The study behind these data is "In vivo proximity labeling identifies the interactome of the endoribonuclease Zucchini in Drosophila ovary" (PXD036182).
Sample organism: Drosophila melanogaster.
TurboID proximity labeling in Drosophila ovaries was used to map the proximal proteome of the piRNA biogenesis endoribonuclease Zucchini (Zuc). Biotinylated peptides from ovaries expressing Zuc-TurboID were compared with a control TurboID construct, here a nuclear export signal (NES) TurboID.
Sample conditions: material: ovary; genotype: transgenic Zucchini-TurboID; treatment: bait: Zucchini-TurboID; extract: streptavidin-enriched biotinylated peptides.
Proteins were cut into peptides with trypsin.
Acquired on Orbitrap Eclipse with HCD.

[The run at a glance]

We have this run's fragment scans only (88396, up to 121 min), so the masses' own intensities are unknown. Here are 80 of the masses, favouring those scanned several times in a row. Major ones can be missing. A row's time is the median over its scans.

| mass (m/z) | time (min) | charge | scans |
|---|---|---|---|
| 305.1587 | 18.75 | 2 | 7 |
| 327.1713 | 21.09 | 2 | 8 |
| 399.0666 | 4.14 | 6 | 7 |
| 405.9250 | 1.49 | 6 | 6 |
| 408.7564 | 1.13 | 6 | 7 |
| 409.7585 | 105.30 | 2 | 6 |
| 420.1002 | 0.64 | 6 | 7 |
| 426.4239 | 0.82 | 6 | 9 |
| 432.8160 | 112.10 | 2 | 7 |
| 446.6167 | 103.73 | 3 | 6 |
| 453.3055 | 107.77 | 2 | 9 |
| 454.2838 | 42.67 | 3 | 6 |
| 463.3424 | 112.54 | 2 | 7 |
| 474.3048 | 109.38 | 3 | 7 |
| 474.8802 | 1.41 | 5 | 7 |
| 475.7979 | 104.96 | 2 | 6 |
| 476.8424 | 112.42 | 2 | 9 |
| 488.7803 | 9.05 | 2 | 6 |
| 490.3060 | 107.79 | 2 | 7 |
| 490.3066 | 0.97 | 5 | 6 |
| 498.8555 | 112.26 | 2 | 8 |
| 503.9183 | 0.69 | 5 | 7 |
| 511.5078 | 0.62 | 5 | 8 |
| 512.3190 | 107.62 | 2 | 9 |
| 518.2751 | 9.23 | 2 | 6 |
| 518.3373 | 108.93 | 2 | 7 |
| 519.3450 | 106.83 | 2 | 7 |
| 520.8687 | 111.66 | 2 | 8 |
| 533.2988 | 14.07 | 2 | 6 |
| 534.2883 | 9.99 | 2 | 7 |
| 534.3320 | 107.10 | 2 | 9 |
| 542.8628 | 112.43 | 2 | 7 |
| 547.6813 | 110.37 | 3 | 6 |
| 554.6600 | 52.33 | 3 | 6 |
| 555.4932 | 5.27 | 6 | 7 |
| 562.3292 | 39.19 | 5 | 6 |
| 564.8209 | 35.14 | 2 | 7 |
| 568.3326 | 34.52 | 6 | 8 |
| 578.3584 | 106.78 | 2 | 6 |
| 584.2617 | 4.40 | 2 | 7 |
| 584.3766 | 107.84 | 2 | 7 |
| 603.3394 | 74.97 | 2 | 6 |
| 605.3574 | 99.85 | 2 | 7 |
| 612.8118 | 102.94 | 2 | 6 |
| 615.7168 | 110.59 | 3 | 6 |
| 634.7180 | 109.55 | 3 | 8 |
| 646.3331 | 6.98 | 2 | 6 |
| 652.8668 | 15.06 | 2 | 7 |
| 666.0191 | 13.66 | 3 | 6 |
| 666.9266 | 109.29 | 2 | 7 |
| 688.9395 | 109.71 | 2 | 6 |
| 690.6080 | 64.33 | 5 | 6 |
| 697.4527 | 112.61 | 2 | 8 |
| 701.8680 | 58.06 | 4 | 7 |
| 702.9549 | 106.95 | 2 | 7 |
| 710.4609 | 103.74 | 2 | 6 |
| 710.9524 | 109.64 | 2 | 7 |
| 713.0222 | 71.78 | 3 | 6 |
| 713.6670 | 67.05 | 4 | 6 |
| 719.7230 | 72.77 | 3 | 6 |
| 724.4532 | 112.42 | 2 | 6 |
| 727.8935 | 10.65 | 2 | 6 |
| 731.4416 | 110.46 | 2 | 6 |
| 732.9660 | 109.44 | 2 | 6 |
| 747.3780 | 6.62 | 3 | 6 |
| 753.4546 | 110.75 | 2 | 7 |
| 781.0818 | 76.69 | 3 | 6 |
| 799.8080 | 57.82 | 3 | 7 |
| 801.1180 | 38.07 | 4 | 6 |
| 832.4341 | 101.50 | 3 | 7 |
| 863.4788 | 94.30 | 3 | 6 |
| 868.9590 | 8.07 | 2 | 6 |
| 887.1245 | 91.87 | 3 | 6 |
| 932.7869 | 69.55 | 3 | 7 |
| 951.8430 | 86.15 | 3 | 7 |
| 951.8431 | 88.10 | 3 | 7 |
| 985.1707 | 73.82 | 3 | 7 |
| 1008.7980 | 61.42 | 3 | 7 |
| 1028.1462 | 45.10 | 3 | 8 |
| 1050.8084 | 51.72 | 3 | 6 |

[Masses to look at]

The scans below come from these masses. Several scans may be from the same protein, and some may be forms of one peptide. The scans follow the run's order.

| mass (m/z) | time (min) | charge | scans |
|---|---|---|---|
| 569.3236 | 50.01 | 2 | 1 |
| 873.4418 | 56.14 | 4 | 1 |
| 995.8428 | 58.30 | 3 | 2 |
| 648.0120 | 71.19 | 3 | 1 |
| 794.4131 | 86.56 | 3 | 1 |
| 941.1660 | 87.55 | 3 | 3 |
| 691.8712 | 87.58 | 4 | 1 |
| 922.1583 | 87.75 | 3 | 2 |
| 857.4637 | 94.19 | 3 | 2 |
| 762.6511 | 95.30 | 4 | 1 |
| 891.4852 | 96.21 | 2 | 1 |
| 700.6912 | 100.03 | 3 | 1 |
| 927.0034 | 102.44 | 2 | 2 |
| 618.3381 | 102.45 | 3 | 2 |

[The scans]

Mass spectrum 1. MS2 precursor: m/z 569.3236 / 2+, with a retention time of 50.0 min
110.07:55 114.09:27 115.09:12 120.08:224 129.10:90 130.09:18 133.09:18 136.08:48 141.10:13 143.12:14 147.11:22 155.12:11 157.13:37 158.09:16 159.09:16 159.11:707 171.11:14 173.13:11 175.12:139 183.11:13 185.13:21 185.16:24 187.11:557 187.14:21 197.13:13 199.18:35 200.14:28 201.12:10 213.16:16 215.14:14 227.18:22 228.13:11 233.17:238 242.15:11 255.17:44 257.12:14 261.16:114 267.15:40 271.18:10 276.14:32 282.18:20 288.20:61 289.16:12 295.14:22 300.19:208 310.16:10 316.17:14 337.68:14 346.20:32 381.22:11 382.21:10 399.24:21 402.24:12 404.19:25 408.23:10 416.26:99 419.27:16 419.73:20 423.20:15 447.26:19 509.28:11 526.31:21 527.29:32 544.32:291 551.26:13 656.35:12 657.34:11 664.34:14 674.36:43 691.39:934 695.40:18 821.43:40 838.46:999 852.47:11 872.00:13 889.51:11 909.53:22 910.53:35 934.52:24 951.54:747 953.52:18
First choice: SVLFFQQLR [99%]
Annotated peaks: 120.08 = Imm-F, 158.09 = y1-NH3, 159.11 = a2, 175.12 = y1, 185.16 = int VL-CO, 187.11 = b2, 213.16 = int VL, 233.17 = int LF-CO, 242.15 = int QL, 257.12 = int QQ, 261.16 = int LF, 267.15 = int FF-CO, 271.18 = y2-NH3, 276.14 = int FQ, 282.18 = b3-H2O, 288.20 = y2, 295.14 = int FF, 300.19 = b3, 337.68 = y5-NH3(2+), 346.20 = y5(2+), 399.24 = y3-NH3, 404.19 = int FQQ, 408.23 = int LFF, 416.26 = y3, 419.27 = a4, 419.73 = y6(2+), 423.20 = int FFQ, 447.26 = b4, 526.31 = y4-H2O, 527.29 = y4-NH3, 544.32 = y4, 551.26 = int FFQQ, 674.36 = y5-NH3, 691.39 = y5, 821.43 = y6-NH3, 838.46 = y6, 934.52 = y7-NH3, 951.54 = y7

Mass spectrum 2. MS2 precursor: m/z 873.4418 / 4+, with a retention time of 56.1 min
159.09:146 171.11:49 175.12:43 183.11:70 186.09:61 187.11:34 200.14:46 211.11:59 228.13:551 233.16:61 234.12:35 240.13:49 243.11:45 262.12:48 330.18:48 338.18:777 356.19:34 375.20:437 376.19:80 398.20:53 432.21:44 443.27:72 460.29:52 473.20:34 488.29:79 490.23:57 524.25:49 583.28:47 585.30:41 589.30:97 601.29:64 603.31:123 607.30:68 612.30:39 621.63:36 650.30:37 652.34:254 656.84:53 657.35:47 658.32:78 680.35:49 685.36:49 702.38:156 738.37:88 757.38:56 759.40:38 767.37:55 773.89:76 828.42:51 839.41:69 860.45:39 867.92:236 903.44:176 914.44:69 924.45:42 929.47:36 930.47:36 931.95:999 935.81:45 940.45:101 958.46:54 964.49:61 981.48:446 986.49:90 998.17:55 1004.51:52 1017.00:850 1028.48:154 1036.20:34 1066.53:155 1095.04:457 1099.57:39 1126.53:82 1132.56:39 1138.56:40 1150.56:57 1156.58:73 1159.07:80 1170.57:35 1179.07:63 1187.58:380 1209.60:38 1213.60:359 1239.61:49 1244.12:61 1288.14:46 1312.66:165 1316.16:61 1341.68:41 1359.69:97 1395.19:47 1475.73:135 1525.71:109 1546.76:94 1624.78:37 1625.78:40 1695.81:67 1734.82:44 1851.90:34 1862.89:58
First choice: LNFIDVGTGSLGQGVAVGAGMAYVGKNFDKADYR [99%]
Annotated peaks: 171.11 = int LG, 175.12 = y1, 186.09 = int GQ, 200.14 = a2, 211.11 = b2-NH3, 228.13 = b2, 234.12 = int NF-CO, 243.11 = int GQG, 262.12 = int NF, 338.18 = y2, 356.19 = int LGQG, 375.20 = b3, 376.19 = int FID, 460.29 = a4, 488.29 = b4, 490.23 = int NFID, 524.25 = y4, 585.30 = b5-H2O, 603.31 = b5, 607.30 = y10(2+), 621.63 = y17(3+), 652.34 = y5, 656.84 = y11(2+), 685.36 = b6-NH3, 702.38 = b6, 738.37 = y12(2+), 759.40 = b7, 767.37 = y6, 773.89 = y13(2+), 839.41 = y14(2+), 860.45 = b8, 867.92 = y15(2+), 903.44 = y16(2+), 914.44 = y7, 930.47 = y28(3+), 931.95 = y17(2+), 981.48 = y18(2+), 986.49 = b10-H2O, 1004.51 = b10, 1017.00 = y19(2+), 1028.48 = y8, 1066.53 = y20(2+), 1095.04 = y21(2+), 1099.57 = b11-H2O, 1138.56 = y9-H2O, 1150.56 = y22-NH3(2+), 1156.58 = y9, 1159.07 = y22(2+), 1179.07 = y23-NH3(2+), 1187.58 = y23(2+), 1213.60 = y10, 1244.12 = y24(2+), 1312.66 = y11, 1316.16 = y26(2+), 1341.68 = b14-H2O, 1359.69 = b14, 1395.19 = y28(2+), 1475.73 = y12, 1546.76 = y13, 1734.82 = y15, 1862.89 = y17

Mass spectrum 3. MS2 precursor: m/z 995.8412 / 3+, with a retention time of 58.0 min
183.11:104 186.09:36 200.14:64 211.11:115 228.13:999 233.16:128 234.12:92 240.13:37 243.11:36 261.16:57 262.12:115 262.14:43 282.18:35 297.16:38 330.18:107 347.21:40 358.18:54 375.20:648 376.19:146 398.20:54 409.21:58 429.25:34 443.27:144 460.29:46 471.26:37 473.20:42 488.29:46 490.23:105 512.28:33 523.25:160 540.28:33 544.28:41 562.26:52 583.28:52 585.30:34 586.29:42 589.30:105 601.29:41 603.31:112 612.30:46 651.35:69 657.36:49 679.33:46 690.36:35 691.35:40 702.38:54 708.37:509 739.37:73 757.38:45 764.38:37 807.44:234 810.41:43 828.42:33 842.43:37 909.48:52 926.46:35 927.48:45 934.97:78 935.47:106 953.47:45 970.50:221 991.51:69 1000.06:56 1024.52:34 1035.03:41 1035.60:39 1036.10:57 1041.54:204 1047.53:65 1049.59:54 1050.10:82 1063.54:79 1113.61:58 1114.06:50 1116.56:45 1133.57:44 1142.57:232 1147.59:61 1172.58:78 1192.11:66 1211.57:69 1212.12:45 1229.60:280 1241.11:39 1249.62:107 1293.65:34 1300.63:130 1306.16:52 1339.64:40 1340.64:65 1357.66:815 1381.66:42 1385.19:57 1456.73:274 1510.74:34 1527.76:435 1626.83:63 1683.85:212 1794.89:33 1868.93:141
Against scan 2, the neutral mass is about 505.24 Da lighter. Shared peaks include that scan's b2, b3, b4, b5 and b6. Moved by the same mass: that scan's y6 to 262.14 (y2 here), y7 to 409.21 (y3 here), y8 to 523.25 (y4 here), y9 to 651.35 (y5 here), y10 to 708.37 (y6 here).
First choice: LNFIDVGTGSLGQGVAVGAGMAYVGKNFDK [99%]
Annotated peaks: 186.09 = int GQ, 200.14 = a2, 211.11 = b2-NH3, 228.13 = b2, 233.16 = int FI-CO, 234.12 = int NF-CO, 243.11 = int GQG, 261.16 = int FI, 262.12 = int NF, 262.14 = y2, 347.21 = a3, 358.18 = b3-NH3, 375.20 = b3, 376.19 = int FID, 409.21 = y3, 460.29 = a4, 471.26 = b4-NH3, 488.29 = b4, 490.23 = int NFID, 523.25 = y4, 585.30 = b5-H2O, 586.29 = b5-NH3, 603.31 = b5, 651.35 = y5, 679.33 = y13(2+), 690.36 = y6-H2O, 691.35 = y6-NH3, 702.38 = b6, 708.37 = y6, 764.38 = y15(2+), 807.44 = y7, 842.43 = y17(2+), 926.46 = y19-NH3(2+), 934.97 = y19(2+), 935.47 = y19(2+) 13C, 953.47 = y8-NH3, 970.50 = y8, 991.51 = y20(2+), 1024.52 = y9-NH3, 1035.03 = y21(2+), 1041.54 = y9, 1063.54 = y22(2+), 1114.06 = y23(2+), 1133.57 = y24-H2O(2+), 1142.57 = y24(2+), 1172.58 = y10, 1192.11 = y25(2+), 1229.60 = y11, 1241.11 = y26-NH3(2+), 1249.62 = y26(2+), 1300.63 = y12, 1306.16 = y27(2+), 1339.64 = y13-H2O, 1340.64 = y13-NH3, 1357.66 = y13, 1456.73 = y14, 1510.74 = y15-NH3, 1527.76 = y15, 1626.83 = y16, 1683.85 = y17, 1794.89 = y18-NH3, 1868.93 = y19

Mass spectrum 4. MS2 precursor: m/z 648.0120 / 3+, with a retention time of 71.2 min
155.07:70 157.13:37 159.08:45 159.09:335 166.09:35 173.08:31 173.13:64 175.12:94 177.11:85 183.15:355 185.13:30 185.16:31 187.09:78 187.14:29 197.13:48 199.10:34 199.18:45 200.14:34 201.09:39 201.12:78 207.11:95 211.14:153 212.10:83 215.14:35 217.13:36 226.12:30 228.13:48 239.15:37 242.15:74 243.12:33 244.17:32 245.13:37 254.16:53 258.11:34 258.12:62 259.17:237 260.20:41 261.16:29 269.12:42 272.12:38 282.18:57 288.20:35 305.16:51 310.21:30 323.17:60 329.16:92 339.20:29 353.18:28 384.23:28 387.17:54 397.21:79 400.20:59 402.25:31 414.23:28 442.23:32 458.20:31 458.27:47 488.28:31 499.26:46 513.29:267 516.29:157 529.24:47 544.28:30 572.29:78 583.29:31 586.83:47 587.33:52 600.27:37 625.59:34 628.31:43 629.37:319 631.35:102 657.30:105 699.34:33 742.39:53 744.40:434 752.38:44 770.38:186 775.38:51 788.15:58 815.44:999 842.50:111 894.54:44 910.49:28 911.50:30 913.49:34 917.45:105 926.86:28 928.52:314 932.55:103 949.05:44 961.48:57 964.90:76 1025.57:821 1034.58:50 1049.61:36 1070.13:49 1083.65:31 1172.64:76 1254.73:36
First choice: AAWAEAGLFPIADLNNLR [99%]
Annotated peaks: 157.13 = int IA-CO, 159.09 = Imm-W, 175.12 = y1, 183.15 = int PI-CO, 185.13 = int IA, 200.14 = int LN-CO, 201.09 = int AE, 211.14 = int PI, 217.13 = int FP-CO, 228.13 = int LN, 242.15 = int AGL, 245.13 = int FP, 258.11 = int EAG, 258.12 = int AW, 261.16 = int LF, 272.12 = int AEA, 282.18 = int PIA, 288.20 = y2, 329.16 = b3, 387.17 = int WAE, 397.21 = int PIAD, 400.20 = b4, 402.25 = y3, 458.20 = int AWAE, 499.26 = y4-NH3, 513.29 = y9(2+), 516.29 = y4, 529.24 = b5, 586.83 = y10(2+), 587.33 = y10(2+) 13C, 600.27 = b6, 629.37 = y5, 657.30 = b7, 742.39 = a8, 744.40 = y6, 752.38 = b8-H2O, 770.38 = b8, 815.44 = y7, 911.50 = y8-NH3, 917.45 = b9, 928.52 = y8, 1025.57 = y9, 1172.64 = y10

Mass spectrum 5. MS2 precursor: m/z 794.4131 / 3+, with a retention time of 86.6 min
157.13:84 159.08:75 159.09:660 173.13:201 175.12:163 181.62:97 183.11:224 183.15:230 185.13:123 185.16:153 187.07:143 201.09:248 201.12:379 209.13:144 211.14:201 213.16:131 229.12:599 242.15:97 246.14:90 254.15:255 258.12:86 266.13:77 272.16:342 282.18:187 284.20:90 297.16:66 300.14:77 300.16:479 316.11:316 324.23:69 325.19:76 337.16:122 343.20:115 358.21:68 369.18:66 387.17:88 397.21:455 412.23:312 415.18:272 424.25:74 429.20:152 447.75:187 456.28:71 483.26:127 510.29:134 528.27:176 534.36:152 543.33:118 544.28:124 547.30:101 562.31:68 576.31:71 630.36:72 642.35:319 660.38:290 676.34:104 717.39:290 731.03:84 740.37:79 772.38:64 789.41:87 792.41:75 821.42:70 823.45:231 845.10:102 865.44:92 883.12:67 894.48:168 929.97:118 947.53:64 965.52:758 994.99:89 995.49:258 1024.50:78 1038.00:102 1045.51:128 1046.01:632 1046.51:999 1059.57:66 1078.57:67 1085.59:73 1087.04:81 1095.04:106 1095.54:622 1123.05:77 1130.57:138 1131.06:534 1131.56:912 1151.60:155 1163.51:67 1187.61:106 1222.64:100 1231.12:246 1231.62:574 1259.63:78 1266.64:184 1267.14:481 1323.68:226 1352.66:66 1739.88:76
First choice: GHAAPILYAAWAEAGLFPIADLN [99%]
Annotated peaks: 159.09 = Imm-W, 229.12 = y2-NH3, 242.15 = int AGL, 246.14 = y2, 266.13 = b3, 282.18 = int API, 300.16 = int IAD, 324.23 = int PIL, 337.16 = b4, 358.21 = int LFP, 387.17 = int WAE, 397.21 = int PIAD, 412.23 = b8(2+), 415.18 = y4-NH3, 447.75 = b9(2+), 483.26 = b10(2+), 510.29 = int PIADL, 528.27 = y5-NH3, 547.30 = b6, 576.31 = b11(2+), 642.35 = y6, 660.38 = b7, 676.34 = b13(2+), 740.37 = b15(2+), 789.41 = y7, 823.45 = b8, 894.48 = b9, 965.52 = b10, 1151.60 = b11, 1222.64 = b12

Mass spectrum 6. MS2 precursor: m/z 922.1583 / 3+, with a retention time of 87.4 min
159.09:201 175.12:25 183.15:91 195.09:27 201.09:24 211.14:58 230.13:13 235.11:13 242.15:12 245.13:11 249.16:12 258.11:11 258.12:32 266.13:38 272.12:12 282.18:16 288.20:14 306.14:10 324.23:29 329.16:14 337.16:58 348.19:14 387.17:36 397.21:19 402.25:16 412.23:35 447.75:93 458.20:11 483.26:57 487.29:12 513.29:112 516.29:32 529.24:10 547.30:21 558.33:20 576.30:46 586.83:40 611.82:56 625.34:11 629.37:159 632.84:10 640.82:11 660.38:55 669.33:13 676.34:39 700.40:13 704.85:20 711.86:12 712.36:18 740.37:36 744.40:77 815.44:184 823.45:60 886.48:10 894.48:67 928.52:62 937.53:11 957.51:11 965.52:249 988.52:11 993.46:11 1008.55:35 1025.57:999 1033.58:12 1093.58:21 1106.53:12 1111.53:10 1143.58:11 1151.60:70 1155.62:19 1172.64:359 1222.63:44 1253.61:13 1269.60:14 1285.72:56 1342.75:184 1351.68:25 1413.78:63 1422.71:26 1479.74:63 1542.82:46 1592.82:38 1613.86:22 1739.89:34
Compared with scan 5, this peptide measures about 383.24 Da heavier. Shared peaks include scan 5's b9(2+), b10, b10(2+), b11, b11(2+), b12, b13(2+) and b15(2+). Moved by the same mass: scan 5's y2 to 629.37 (y5 here), y6 to 1025.57 (y9 here), y7 to 1172.64 (y10 here).
First choice: GHAAPILYAAWAEAGLFPIADLNNLR [99%]
Annotated peaks: 159.09 = Imm-W, 175.12 = y1, 183.15 = int PI-CO, 195.09 = b2, 201.09 = int AE, 211.14 = int PI, 230.13 = int AW-CO, 235.11 = int YA, 242.15 = int AGL, 245.13 = int FP, 258.11 = int EAG, 258.12 = int AW, 266.13 = b3, 272.12 = int AEA, 282.18 = int API, 288.20 = y2, 306.14 = int YAA, 324.23 = int PIL, 329.16 = int AAW, 337.16 = b4, 348.19 = int LYA, 387.17 = int WAE, 397.21 = int PIAD, 402.25 = y3, 412.23 = b8(2+), 447.75 = b9(2+), 458.20 = int AWAE, 483.26 = b10(2+), 487.29 = int PILY, 513.29 = y9(2+), 516.29 = y4, 547.30 = b6, 558.33 = int PILYA, 576.30 = b11(2+), 586.83 = y10(2+), 611.82 = b12(2+), 629.37 = y5, 660.38 = b7, 676.34 = b13(2+), 711.86 = b14(2+), 712.36 = b14(2+) 13C, 740.37 = b15(2+), 744.40 = y6, 815.44 = y7, 823.45 = b8, 894.48 = b9, 928.52 = y8, 937.53 = a10, 965.52 = b10, 1008.55 = y9-NH3, 1025.57 = y9, 1151.60 = b11, 1155.62 = y10-NH3, 1172.64 = y10, 1222.63 = b12, 1285.72 = y11, 1342.75 = y12, 1351.68 = b13, 1413.78 = y13, 1422.71 = b14, 1479.74 = b15, 1542.82 = y14, 1592.82 = b16, 1613.86 = y15, 1739.89 = b17

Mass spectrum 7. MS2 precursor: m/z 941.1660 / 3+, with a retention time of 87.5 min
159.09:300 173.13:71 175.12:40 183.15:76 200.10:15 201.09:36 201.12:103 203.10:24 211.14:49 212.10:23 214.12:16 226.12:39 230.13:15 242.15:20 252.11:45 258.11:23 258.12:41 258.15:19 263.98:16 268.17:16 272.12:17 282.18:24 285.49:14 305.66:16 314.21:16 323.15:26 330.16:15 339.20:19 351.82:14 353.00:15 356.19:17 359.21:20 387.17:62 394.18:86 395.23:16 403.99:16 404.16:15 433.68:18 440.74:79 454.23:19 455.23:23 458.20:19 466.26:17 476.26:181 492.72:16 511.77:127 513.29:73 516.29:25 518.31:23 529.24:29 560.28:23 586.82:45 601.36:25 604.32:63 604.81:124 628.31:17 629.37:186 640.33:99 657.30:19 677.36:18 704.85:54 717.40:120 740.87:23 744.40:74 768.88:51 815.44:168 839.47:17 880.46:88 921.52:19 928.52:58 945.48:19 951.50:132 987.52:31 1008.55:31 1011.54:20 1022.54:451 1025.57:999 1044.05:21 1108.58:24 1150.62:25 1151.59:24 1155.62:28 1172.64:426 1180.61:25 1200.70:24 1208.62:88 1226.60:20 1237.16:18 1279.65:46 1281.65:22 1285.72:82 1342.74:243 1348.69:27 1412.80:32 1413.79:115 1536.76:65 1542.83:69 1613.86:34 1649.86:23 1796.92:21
First choice: [Carbamidomethyl]-GHAAPILYAAWAEAGLFPIADLNNLR [40%] or GH[Carbamidomethyl]AAPILYAAWAEAGLFPIADLNNLR [35%]
Annotated peaks, taking the likeliest candidate: 159.09 = Imm-W, 175.12 = y1, 183.15 = int PI-CO, 201.09 = int AE, 211.14 = int PI, 230.13 = int AW-CO, 242.15 = int AGL, 252.11 = b2, 258.11 = int EAG, 258.12 = int AW, 272.12 = int AEA, 282.18 = int API, 323.15 = b3, 359.21 = b7(2+), 387.17 = int WAE, 394.18 = b4, 440.74 = b8(2+), 458.20 = int AWAE, 476.26 = b9(2+), 511.77 = b10(2+), 513.29 = y9(2+), 516.29 = y4, 586.82 = y10(2+), 604.32 = b6, 604.81 = b11(2+), 629.37 = y5, 640.33 = b12(2+), 704.85 = b13(2+), 717.40 = b7, 744.40 = y6, 768.88 = b15(2+), 815.44 = y7, 880.46 = b8, 928.52 = y8, 951.50 = b9, 1008.55 = y9-NH3, 1022.54 = b10, 1025.57 = y9, 1155.62 = y10-NH3, 1172.64 = y10, 1208.62 = b11, 1279.65 = b12, 1285.72 = y11, 1342.74 = y12, 1413.79 = y13, 1536.76 = b15, 1542.83 = y14, 1613.86 = y15, 1796.92 = b17

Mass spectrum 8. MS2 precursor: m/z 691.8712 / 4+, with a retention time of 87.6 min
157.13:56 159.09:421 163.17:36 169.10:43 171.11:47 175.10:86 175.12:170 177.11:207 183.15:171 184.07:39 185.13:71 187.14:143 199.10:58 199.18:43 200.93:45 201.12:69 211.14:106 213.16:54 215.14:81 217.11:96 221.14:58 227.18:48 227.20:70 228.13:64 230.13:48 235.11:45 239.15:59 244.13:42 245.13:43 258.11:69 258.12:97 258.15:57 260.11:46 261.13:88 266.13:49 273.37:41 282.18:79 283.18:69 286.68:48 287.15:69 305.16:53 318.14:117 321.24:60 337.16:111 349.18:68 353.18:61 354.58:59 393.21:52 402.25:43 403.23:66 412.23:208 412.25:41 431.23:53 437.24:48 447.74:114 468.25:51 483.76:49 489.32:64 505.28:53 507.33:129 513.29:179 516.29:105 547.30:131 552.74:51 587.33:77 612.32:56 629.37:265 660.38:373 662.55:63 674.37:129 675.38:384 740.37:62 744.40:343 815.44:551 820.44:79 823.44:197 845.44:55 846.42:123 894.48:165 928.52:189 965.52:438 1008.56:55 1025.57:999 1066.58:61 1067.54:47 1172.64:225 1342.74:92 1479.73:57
The same neutral mass as scan 6, at another charge and at about the same time. Recurring here: that scan's y5, y6, y7, y8, y9, y9(2+), y10 and y12.
First choice: GHAAPILYAAWAEAGLFPIADLNNLR [99%]
Annotated peaks: 157.13 = int IA-CO, 159.09 = Imm-W, 169.10 = int AP, 171.11 = int GL, 175.12 = y1, 183.15 = int PI-CO, 185.13 = int IA, 199.18 = int IL-CO, 211.14 = int PI, 227.18 = int IL, 228.13 = int LN, 230.13 = int AW-CO, 235.11 = int YA, 245.13 = int FP, 258.11 = int EAG, 258.12 = int AW, 266.13 = b3, 282.18 = int API, 337.16 = b4, 402.25 = y3, 412.23 = b8(2+), 447.74 = b9(2+), 513.29 = y9(2+), 516.29 = y4, 547.30 = b6, 629.37 = y5, 660.38 = b7, 740.37 = b15(2+), 744.40 = y6, 815.44 = y7, 823.44 = b8, 894.48 = b9, 928.52 = y8, 965.52 = b10, 1025.57 = y9, 1172.64 = y10, 1342.74 = y12, 1479.73 = b15

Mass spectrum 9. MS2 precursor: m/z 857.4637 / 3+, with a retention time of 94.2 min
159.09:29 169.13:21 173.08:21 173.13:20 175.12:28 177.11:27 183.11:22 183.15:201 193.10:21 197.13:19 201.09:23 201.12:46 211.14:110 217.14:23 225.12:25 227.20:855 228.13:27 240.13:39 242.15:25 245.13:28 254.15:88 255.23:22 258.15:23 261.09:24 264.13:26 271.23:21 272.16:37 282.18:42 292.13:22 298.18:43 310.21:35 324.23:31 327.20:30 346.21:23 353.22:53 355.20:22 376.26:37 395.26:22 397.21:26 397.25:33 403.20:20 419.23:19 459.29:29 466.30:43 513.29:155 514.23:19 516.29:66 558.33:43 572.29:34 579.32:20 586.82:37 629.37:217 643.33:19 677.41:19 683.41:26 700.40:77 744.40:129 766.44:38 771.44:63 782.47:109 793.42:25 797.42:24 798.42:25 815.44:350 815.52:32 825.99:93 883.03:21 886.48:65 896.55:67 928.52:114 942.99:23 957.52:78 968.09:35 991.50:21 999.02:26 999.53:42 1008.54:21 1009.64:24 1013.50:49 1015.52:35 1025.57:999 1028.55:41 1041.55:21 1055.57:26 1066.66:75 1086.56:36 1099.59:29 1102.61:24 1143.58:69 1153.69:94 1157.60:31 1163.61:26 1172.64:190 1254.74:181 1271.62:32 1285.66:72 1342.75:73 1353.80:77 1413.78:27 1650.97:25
Against scan 6, the neutral mass is about 194.08 Da lighter. The peaks in common include that scan's y7, y8, y9, y9(2+), y10, y10(2+), y12 and y13. Shifted by that mass: scan 6's b6 to 353.22 (b4 here), b7 to 466.30 (b5 here), b8 to 629.37 (b6 here), b9 to 700.40 (b7 here), b10 to 771.44 (b8 here).
First choice: AAPILYAAWAEAGLFPIADLNNLR [99%]
Annotated peaks: 159.09 = Imm-W, 175.12 = y1, 183.15 = int PI-CO, 201.09 = int AE, 211.14 = int PI, 228.13 = int LN, 240.13 = b3, 242.15 = int AGL, 245.13 = int FP, 282.18 = int API, 324.23 = int PIL, 353.22 = b4, 395.26 = int APIL, 397.21 = int PIAD, 419.23 = int LYAA, 466.30 = b5, 513.29 = y9(2+), 516.29 = y4, 558.33 = int PILYA, 586.82 = y10(2+), 629.37 = b6, 700.40 = b7, 744.40 = y6, 771.44 = b8, 797.42 = y7-H2O, 798.42 = y7-NH3, 815.44 = y7, 928.52 = y8, 957.52 = b9, 1025.57 = y9, 1028.55 = b10, 1157.60 = b11, 1172.64 = y10, 1285.66 = b13, 1342.75 = y12, 1413.78 = y13

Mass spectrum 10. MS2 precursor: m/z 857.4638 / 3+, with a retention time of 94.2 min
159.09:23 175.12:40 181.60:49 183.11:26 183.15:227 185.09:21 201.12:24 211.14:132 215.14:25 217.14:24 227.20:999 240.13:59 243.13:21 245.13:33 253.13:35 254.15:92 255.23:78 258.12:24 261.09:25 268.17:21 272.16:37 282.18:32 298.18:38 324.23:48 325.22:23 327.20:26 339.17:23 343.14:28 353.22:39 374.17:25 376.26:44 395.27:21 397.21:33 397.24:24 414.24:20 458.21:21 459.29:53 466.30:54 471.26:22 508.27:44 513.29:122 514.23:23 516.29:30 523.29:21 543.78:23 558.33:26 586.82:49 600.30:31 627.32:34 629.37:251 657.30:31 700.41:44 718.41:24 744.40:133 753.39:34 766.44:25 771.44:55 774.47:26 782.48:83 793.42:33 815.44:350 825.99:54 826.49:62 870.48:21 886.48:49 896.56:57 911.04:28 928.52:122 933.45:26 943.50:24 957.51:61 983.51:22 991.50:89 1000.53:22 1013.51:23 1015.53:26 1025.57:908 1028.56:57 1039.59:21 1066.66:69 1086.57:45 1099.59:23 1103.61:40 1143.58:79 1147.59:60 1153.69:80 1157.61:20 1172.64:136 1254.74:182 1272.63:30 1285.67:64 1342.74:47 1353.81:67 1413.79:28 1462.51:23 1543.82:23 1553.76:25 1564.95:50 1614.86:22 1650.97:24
Same precursor as scan 9 and at about the same time. Recurring here: scan 9's y7, y8, y9, y9(2+), y10, y10(2+), y12 and y13.
First choice: AAPILYAAWAEAGLFPIADLNNLR [99%]
Annotated peaks: 159.09 = Imm-W, 175.12 = y1, 240.13 = b3, 282.18 = int API, 324.23 = int PIL, 325.22 = a4, 353.22 = b4, 395.27 = int APIL, 397.21 = int PIAD, 458.21 = int AWAE, 466.30 = b5, 513.29 = y9(2+), 516.29 = y4, 558.33 = int PILYA, 586.82 = y10(2+), 629.37 = b6, 700.41 = b7, 744.40 = y6, 771.44 = b8, 815.44 = y7, 928.52 = y8, 957.51 = b9, 1025.57 = y9, 1028.56 = b10, 1172.64 = y10, 1342.74 = y12, 1413.79 = y13

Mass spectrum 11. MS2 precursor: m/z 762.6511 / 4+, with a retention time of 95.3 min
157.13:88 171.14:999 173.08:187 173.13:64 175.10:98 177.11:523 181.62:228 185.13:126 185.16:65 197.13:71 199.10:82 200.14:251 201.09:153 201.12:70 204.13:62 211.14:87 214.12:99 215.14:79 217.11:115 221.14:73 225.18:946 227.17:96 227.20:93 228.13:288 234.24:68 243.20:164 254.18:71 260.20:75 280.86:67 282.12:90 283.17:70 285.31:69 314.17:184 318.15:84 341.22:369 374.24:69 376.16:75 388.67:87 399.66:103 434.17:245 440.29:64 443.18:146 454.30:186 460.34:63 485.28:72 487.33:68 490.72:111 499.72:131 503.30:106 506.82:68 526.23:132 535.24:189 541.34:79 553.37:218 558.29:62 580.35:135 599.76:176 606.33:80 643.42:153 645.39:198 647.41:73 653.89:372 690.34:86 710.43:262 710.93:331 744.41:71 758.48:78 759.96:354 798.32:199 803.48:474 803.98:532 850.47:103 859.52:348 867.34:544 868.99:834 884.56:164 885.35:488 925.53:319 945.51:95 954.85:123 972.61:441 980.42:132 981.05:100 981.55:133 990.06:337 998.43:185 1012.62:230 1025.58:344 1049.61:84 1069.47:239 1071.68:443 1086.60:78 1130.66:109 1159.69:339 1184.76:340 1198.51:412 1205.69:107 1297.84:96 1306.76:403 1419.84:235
First choice: SGHPTSC[Carbamidomethyl]ASIAEIMSVLFFQQLRLNLK [99%]
Annotated peaks: 157.13 = int IA-CO, 173.13 = int SI-CO, 185.13 = int IA, 200.14 = int LN-CO, 201.09 = int AE, 201.12 = int SI, 228.13 = int LN, 260.20 = y2, 282.12 = b3, 314.17 = int IAE, 318.15 = int MSV, 341.22 = int LNL, 374.24 = y3, 399.66 = b8(2+), 434.17 = b9-H2O(2+), 443.18 = b9(2+), 487.33 = y4, 490.72 = b10-H2O(2+), 499.72 = b10(2+), 506.82 = y8(2+), 526.23 = b11-H2O(2+), 535.24 = b11(2+), 580.35 = y9(2+), 599.76 = b12(2+), 643.42 = y5, 653.89 = y10(2+), 710.43 = y11(2+), 710.93 = y11(2+) 13C, 759.96 = y12(2+), 798.32 = b8, 803.48 = y13(2+), 803.98 = y13(2+) 13C, 867.34 = b9-H2O, 868.99 = y14(2+), 884.56 = y7, 885.35 = b9, 925.53 = y15(2+), 980.42 = b10-H2O, 981.05 = y16-H2O(2+), 981.55 = y16-NH3(2+), 990.06 = y16(2+), 998.43 = b10, 1012.62 = y8, 1025.58 = y17(2+), 1069.47 = b11, 1159.69 = y9, 1198.51 = b12, 1306.76 = y10, 1419.84 = y11

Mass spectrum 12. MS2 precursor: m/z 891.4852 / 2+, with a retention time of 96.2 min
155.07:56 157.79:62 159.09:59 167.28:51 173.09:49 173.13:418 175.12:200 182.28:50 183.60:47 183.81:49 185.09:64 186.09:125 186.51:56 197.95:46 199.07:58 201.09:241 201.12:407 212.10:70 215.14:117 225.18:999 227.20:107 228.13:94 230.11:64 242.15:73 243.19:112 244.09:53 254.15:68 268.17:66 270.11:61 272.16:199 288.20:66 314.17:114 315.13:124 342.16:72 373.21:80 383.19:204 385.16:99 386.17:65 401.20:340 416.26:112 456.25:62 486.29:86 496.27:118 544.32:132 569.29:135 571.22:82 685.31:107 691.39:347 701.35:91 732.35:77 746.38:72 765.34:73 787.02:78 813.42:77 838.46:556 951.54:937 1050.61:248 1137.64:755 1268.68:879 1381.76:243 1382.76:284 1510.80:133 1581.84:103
Compared with scan 1, this peptide measures about 644.32 Da heavier. Shared peaks include that scan's y1, y2, y3, y4, y5, y6 and y7.
First choice: SIAEIMSVLFFQQLR [99%]
Annotated peaks: 173.09 = int AE-CO, 173.13 = a2, 175.12 = y1, 201.09 = int AE, 201.12 = b2, 242.15 = int QL, 254.15 = b3-H2O, 272.16 = b3, 288.20 = y2, 314.17 = int IAE, 373.21 = a4, 383.19 = b4-H2O, 401.20 = b4, 416.26 = y3, 496.27 = b5-H2O, 544.32 = y4, 691.39 = y5, 732.35 = b7, 813.42 = b8-H2O, 838.46 = y6, 951.54 = y7, 1050.61 = y8, 1137.64 = y9, 1268.68 = y10, 1381.76 = y11, 1382.76 = y11 13C, 1510.80 = y12, 1581.84 = y13

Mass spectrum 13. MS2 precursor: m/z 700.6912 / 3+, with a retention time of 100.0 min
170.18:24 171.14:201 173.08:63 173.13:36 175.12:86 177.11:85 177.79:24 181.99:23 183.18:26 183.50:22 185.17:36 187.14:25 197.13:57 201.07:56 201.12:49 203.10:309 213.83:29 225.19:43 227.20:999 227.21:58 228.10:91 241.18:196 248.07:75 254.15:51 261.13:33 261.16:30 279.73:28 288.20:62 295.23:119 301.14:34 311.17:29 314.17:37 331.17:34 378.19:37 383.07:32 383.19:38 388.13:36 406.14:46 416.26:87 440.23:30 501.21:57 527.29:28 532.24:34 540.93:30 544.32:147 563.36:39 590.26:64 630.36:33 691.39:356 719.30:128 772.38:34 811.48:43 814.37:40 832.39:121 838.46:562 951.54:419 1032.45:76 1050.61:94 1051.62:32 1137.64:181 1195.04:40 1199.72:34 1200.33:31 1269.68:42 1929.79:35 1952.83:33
Relative to scan 12, this peptide measures about 318.10 Da heavier. Recurring here: scan 12's y2, y3, y4, y5, y6, y7, y8 and y9. Shifted by that mass: scan 12's b3 to 590.26 (b6 here), b4 to 719.30 (b7 here).
First choice: SC[Carbamidomethyl]ASIAEIMSVLFFQQLR [99%]
Annotated peaks: 173.13 = int SI-CO, 175.12 = y1, 201.12 = int SI, 248.07 = b2, 261.16 = int LF, 288.20 = y2, 314.17 = int IAE, 388.13 = b4-H2O, 406.14 = b4, 416.26 = y3, 501.21 = b5-H2O, 527.29 = y4-NH3, 544.32 = y4, 590.26 = b6, 691.39 = y5, 719.30 = b7, 814.37 = b8-H2O, 832.39 = b8, 838.46 = y6, 951.54 = y7, 1032.45 = b10-H2O, 1050.61 = y8, 1137.64 = y9

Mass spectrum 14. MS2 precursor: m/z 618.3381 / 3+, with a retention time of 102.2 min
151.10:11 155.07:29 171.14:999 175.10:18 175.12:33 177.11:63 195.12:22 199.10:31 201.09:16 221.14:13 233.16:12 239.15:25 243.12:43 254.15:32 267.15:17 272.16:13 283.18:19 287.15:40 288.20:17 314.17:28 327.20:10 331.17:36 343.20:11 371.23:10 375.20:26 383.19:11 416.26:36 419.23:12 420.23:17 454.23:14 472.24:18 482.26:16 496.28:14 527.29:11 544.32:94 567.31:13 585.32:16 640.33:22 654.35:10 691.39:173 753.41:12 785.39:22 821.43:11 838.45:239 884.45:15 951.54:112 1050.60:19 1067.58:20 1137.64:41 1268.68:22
Compared with scan 12, this peptide measures about 71.04 Da heavier. Recurring here: scan 12's y3, y4, y5, y6, y7, y8, y9 and y10. Shifted by that mass: scan 12's b2 to 272.16 (b3 here), b3 to 343.20 (b4 here), b4 to 472.24 (b5 here).
First choice: ASIAEIMSVLFFQQLR [99%]
Annotated peaks: 175.12 = y1, 254.15 = b3-H2O, 272.16 = b3, 288.20 = y2, 314.17 = int IAE, 343.20 = b4, 416.26 = y3, 454.23 = b5-H2O, 472.24 = b5, 527.29 = y4-NH3, 544.32 = y4, 567.31 = b6-H2O, 585.32 = b6, 691.39 = y5, 785.39 = b8-H2O, 821.43 = y6-NH3, 838.45 = y6, 884.45 = b9-H2O, 951.54 = y7, 1050.60 = y8, 1137.64 = y9, 1268.68 = y10

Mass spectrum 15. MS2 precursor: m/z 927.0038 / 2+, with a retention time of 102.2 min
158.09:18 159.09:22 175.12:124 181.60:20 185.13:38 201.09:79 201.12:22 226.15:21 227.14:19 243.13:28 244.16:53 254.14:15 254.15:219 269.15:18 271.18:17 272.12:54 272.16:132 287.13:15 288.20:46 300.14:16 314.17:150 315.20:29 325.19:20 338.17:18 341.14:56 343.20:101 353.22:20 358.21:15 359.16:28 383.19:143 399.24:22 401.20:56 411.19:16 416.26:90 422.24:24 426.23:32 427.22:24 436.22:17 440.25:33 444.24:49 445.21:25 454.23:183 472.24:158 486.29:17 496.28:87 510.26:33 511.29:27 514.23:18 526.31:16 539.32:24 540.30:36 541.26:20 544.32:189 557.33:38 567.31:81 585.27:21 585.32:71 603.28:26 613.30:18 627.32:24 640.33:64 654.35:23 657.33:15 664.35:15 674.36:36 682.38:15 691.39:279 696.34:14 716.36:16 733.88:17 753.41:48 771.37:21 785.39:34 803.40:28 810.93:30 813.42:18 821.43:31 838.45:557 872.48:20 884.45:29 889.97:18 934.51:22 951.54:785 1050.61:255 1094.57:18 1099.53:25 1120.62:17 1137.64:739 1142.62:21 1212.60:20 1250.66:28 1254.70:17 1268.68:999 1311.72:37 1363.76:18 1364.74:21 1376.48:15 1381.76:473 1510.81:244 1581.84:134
Same neutral mass as scan 14, at another charge and at about the same time. Recurring here: that scan's y3, y4, y5, y6, y7, y8, y9 and y10.
First choice: ASIAEIMSVLFFQQLR [99%]
Annotated peaks: 158.09 = y1-NH3, 175.12 = y1, 185.13 = int IA, 201.09 = int AE, 201.12 = int SI, 243.13 = int EI, 244.16 = a3, 254.15 = b3-H2O, 271.18 = y2-NH3, 272.16 = b3, 288.20 = y2, 314.17 = int IAE, 315.20 = a4, 325.19 = b4-H2O, 343.20 = b4, 399.24 = y3-NH3, 401.20 = int SIAE, 416.26 = y3, 444.24 = a5, 445.21 = int AEIM, 454.23 = b5-H2O, 472.24 = b5, 526.31 = y4-H2O, 544.32 = y4, 557.33 = a6, 567.31 = b6-H2O, 585.32 = b6, 674.36 = y5-NH3, 682.38 = y11-H2O(2+), 691.39 = y5, 716.36 = b7, 785.39 = b8-H2O, 803.40 = b8, 821.43 = y6-NH3, 838.45 = y6, 884.45 = b9-H2O, 934.51 = y7-NH3, 951.54 = y7, 1050.61 = y8, 1137.64 = y9, 1250.66 = y10-H2O, 1268.68 = y10, 1363.76 = y11-H2O, 1364.74 = y11-NH3, 1381.76 = y11, 1510.81 = y12, 1581.84 = y13

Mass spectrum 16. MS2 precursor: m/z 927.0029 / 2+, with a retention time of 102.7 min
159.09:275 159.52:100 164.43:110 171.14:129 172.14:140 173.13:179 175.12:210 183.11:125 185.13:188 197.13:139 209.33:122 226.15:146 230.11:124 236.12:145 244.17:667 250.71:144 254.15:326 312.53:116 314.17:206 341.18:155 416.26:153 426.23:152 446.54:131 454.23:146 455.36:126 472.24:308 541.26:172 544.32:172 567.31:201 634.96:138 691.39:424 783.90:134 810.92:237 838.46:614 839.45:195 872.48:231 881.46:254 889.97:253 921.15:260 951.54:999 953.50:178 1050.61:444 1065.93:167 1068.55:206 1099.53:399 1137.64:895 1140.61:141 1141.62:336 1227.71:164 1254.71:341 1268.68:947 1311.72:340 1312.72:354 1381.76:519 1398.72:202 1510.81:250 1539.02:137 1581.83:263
The same neutral mass as scan 14, in a different charge state and at about the same time. Recurring here: scan 14's y3, y4, y5, y6, y7, y8, y9 and y10.
First choice: ASIAEIMSVLFFQQLR [99%]
Annotated peaks: 175.12 = y1, 185.13 = int IA, 244.17 = a3, 254.15 = b3-H2O, 314.17 = int IAE, 416.26 = y3, 454.23 = b5-H2O, 472.24 = b5, 544.32 = y4, 567.31 = b6-H2O, 691.39 = y5, 838.46 = y6, 839.45 = y14-NH3(2+), 951.54 = y7, 1050.61 = y8, 1137.64 = y9, 1268.68 = y10, 1381.76 = y11, 1510.81 = y12, 1581.83 = y13

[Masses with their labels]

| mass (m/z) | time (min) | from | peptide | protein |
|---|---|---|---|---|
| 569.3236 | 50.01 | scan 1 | SVLFFQQLR | Tkt |
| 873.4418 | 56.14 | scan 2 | LNFIDVGTGSLGQGVAVGAGMAYVGKNFDKADYR | Tkt |
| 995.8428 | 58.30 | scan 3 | LNFIDVGTGSLGQGVAVGAGMAYVGKNFDK | Tkt |
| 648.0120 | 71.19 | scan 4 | AAWAEAGLFPIADLNNLR | Tkt |
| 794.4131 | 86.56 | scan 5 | GHAAPILYAAWAEAGLFPIADLN | Tkt |
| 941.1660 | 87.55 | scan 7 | [Carbamidomethyl]-GHAAPILYAAWAEAGLFPIADLNNLR (only a guess) | Tkt, if the peptide is right |
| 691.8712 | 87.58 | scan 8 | GHAAPILYAAWAEAGLFPIADLNNLR | Tkt |
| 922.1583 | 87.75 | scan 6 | GHAAPILYAAWAEAGLFPIADLNNLR | Tkt |
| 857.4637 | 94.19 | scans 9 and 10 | AAPILYAAWAEAGLFPIADLNNLR | Tkt |
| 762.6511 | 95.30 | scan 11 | SGHPTSC[Carbamidomethyl]ASIAEIMSVLFFQQLRLNLK | Tkt |
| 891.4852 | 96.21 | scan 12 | SIAEIMSVLFFQQLR | Tkt |
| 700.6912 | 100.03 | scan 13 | SC[Carbamidomethyl]ASIAEIMSVLFFQQLR | Tkt |
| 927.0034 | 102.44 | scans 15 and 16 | ASIAEIMSVLFFQQLR | Tkt |
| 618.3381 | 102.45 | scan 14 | ASIAEIMSVLFFQQLR | Tkt |

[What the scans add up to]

- Scans 1, 2, 3, 4, 5, 6, 8, 9, 10, 11, 12, 13, 14, 15 and 16: 11 peptides of transketolase (Tkt, Q9VHN7). These scans cover residues 34-60, 75-100 and 114-147 of its 626 residues. Scan 7 may belong here too.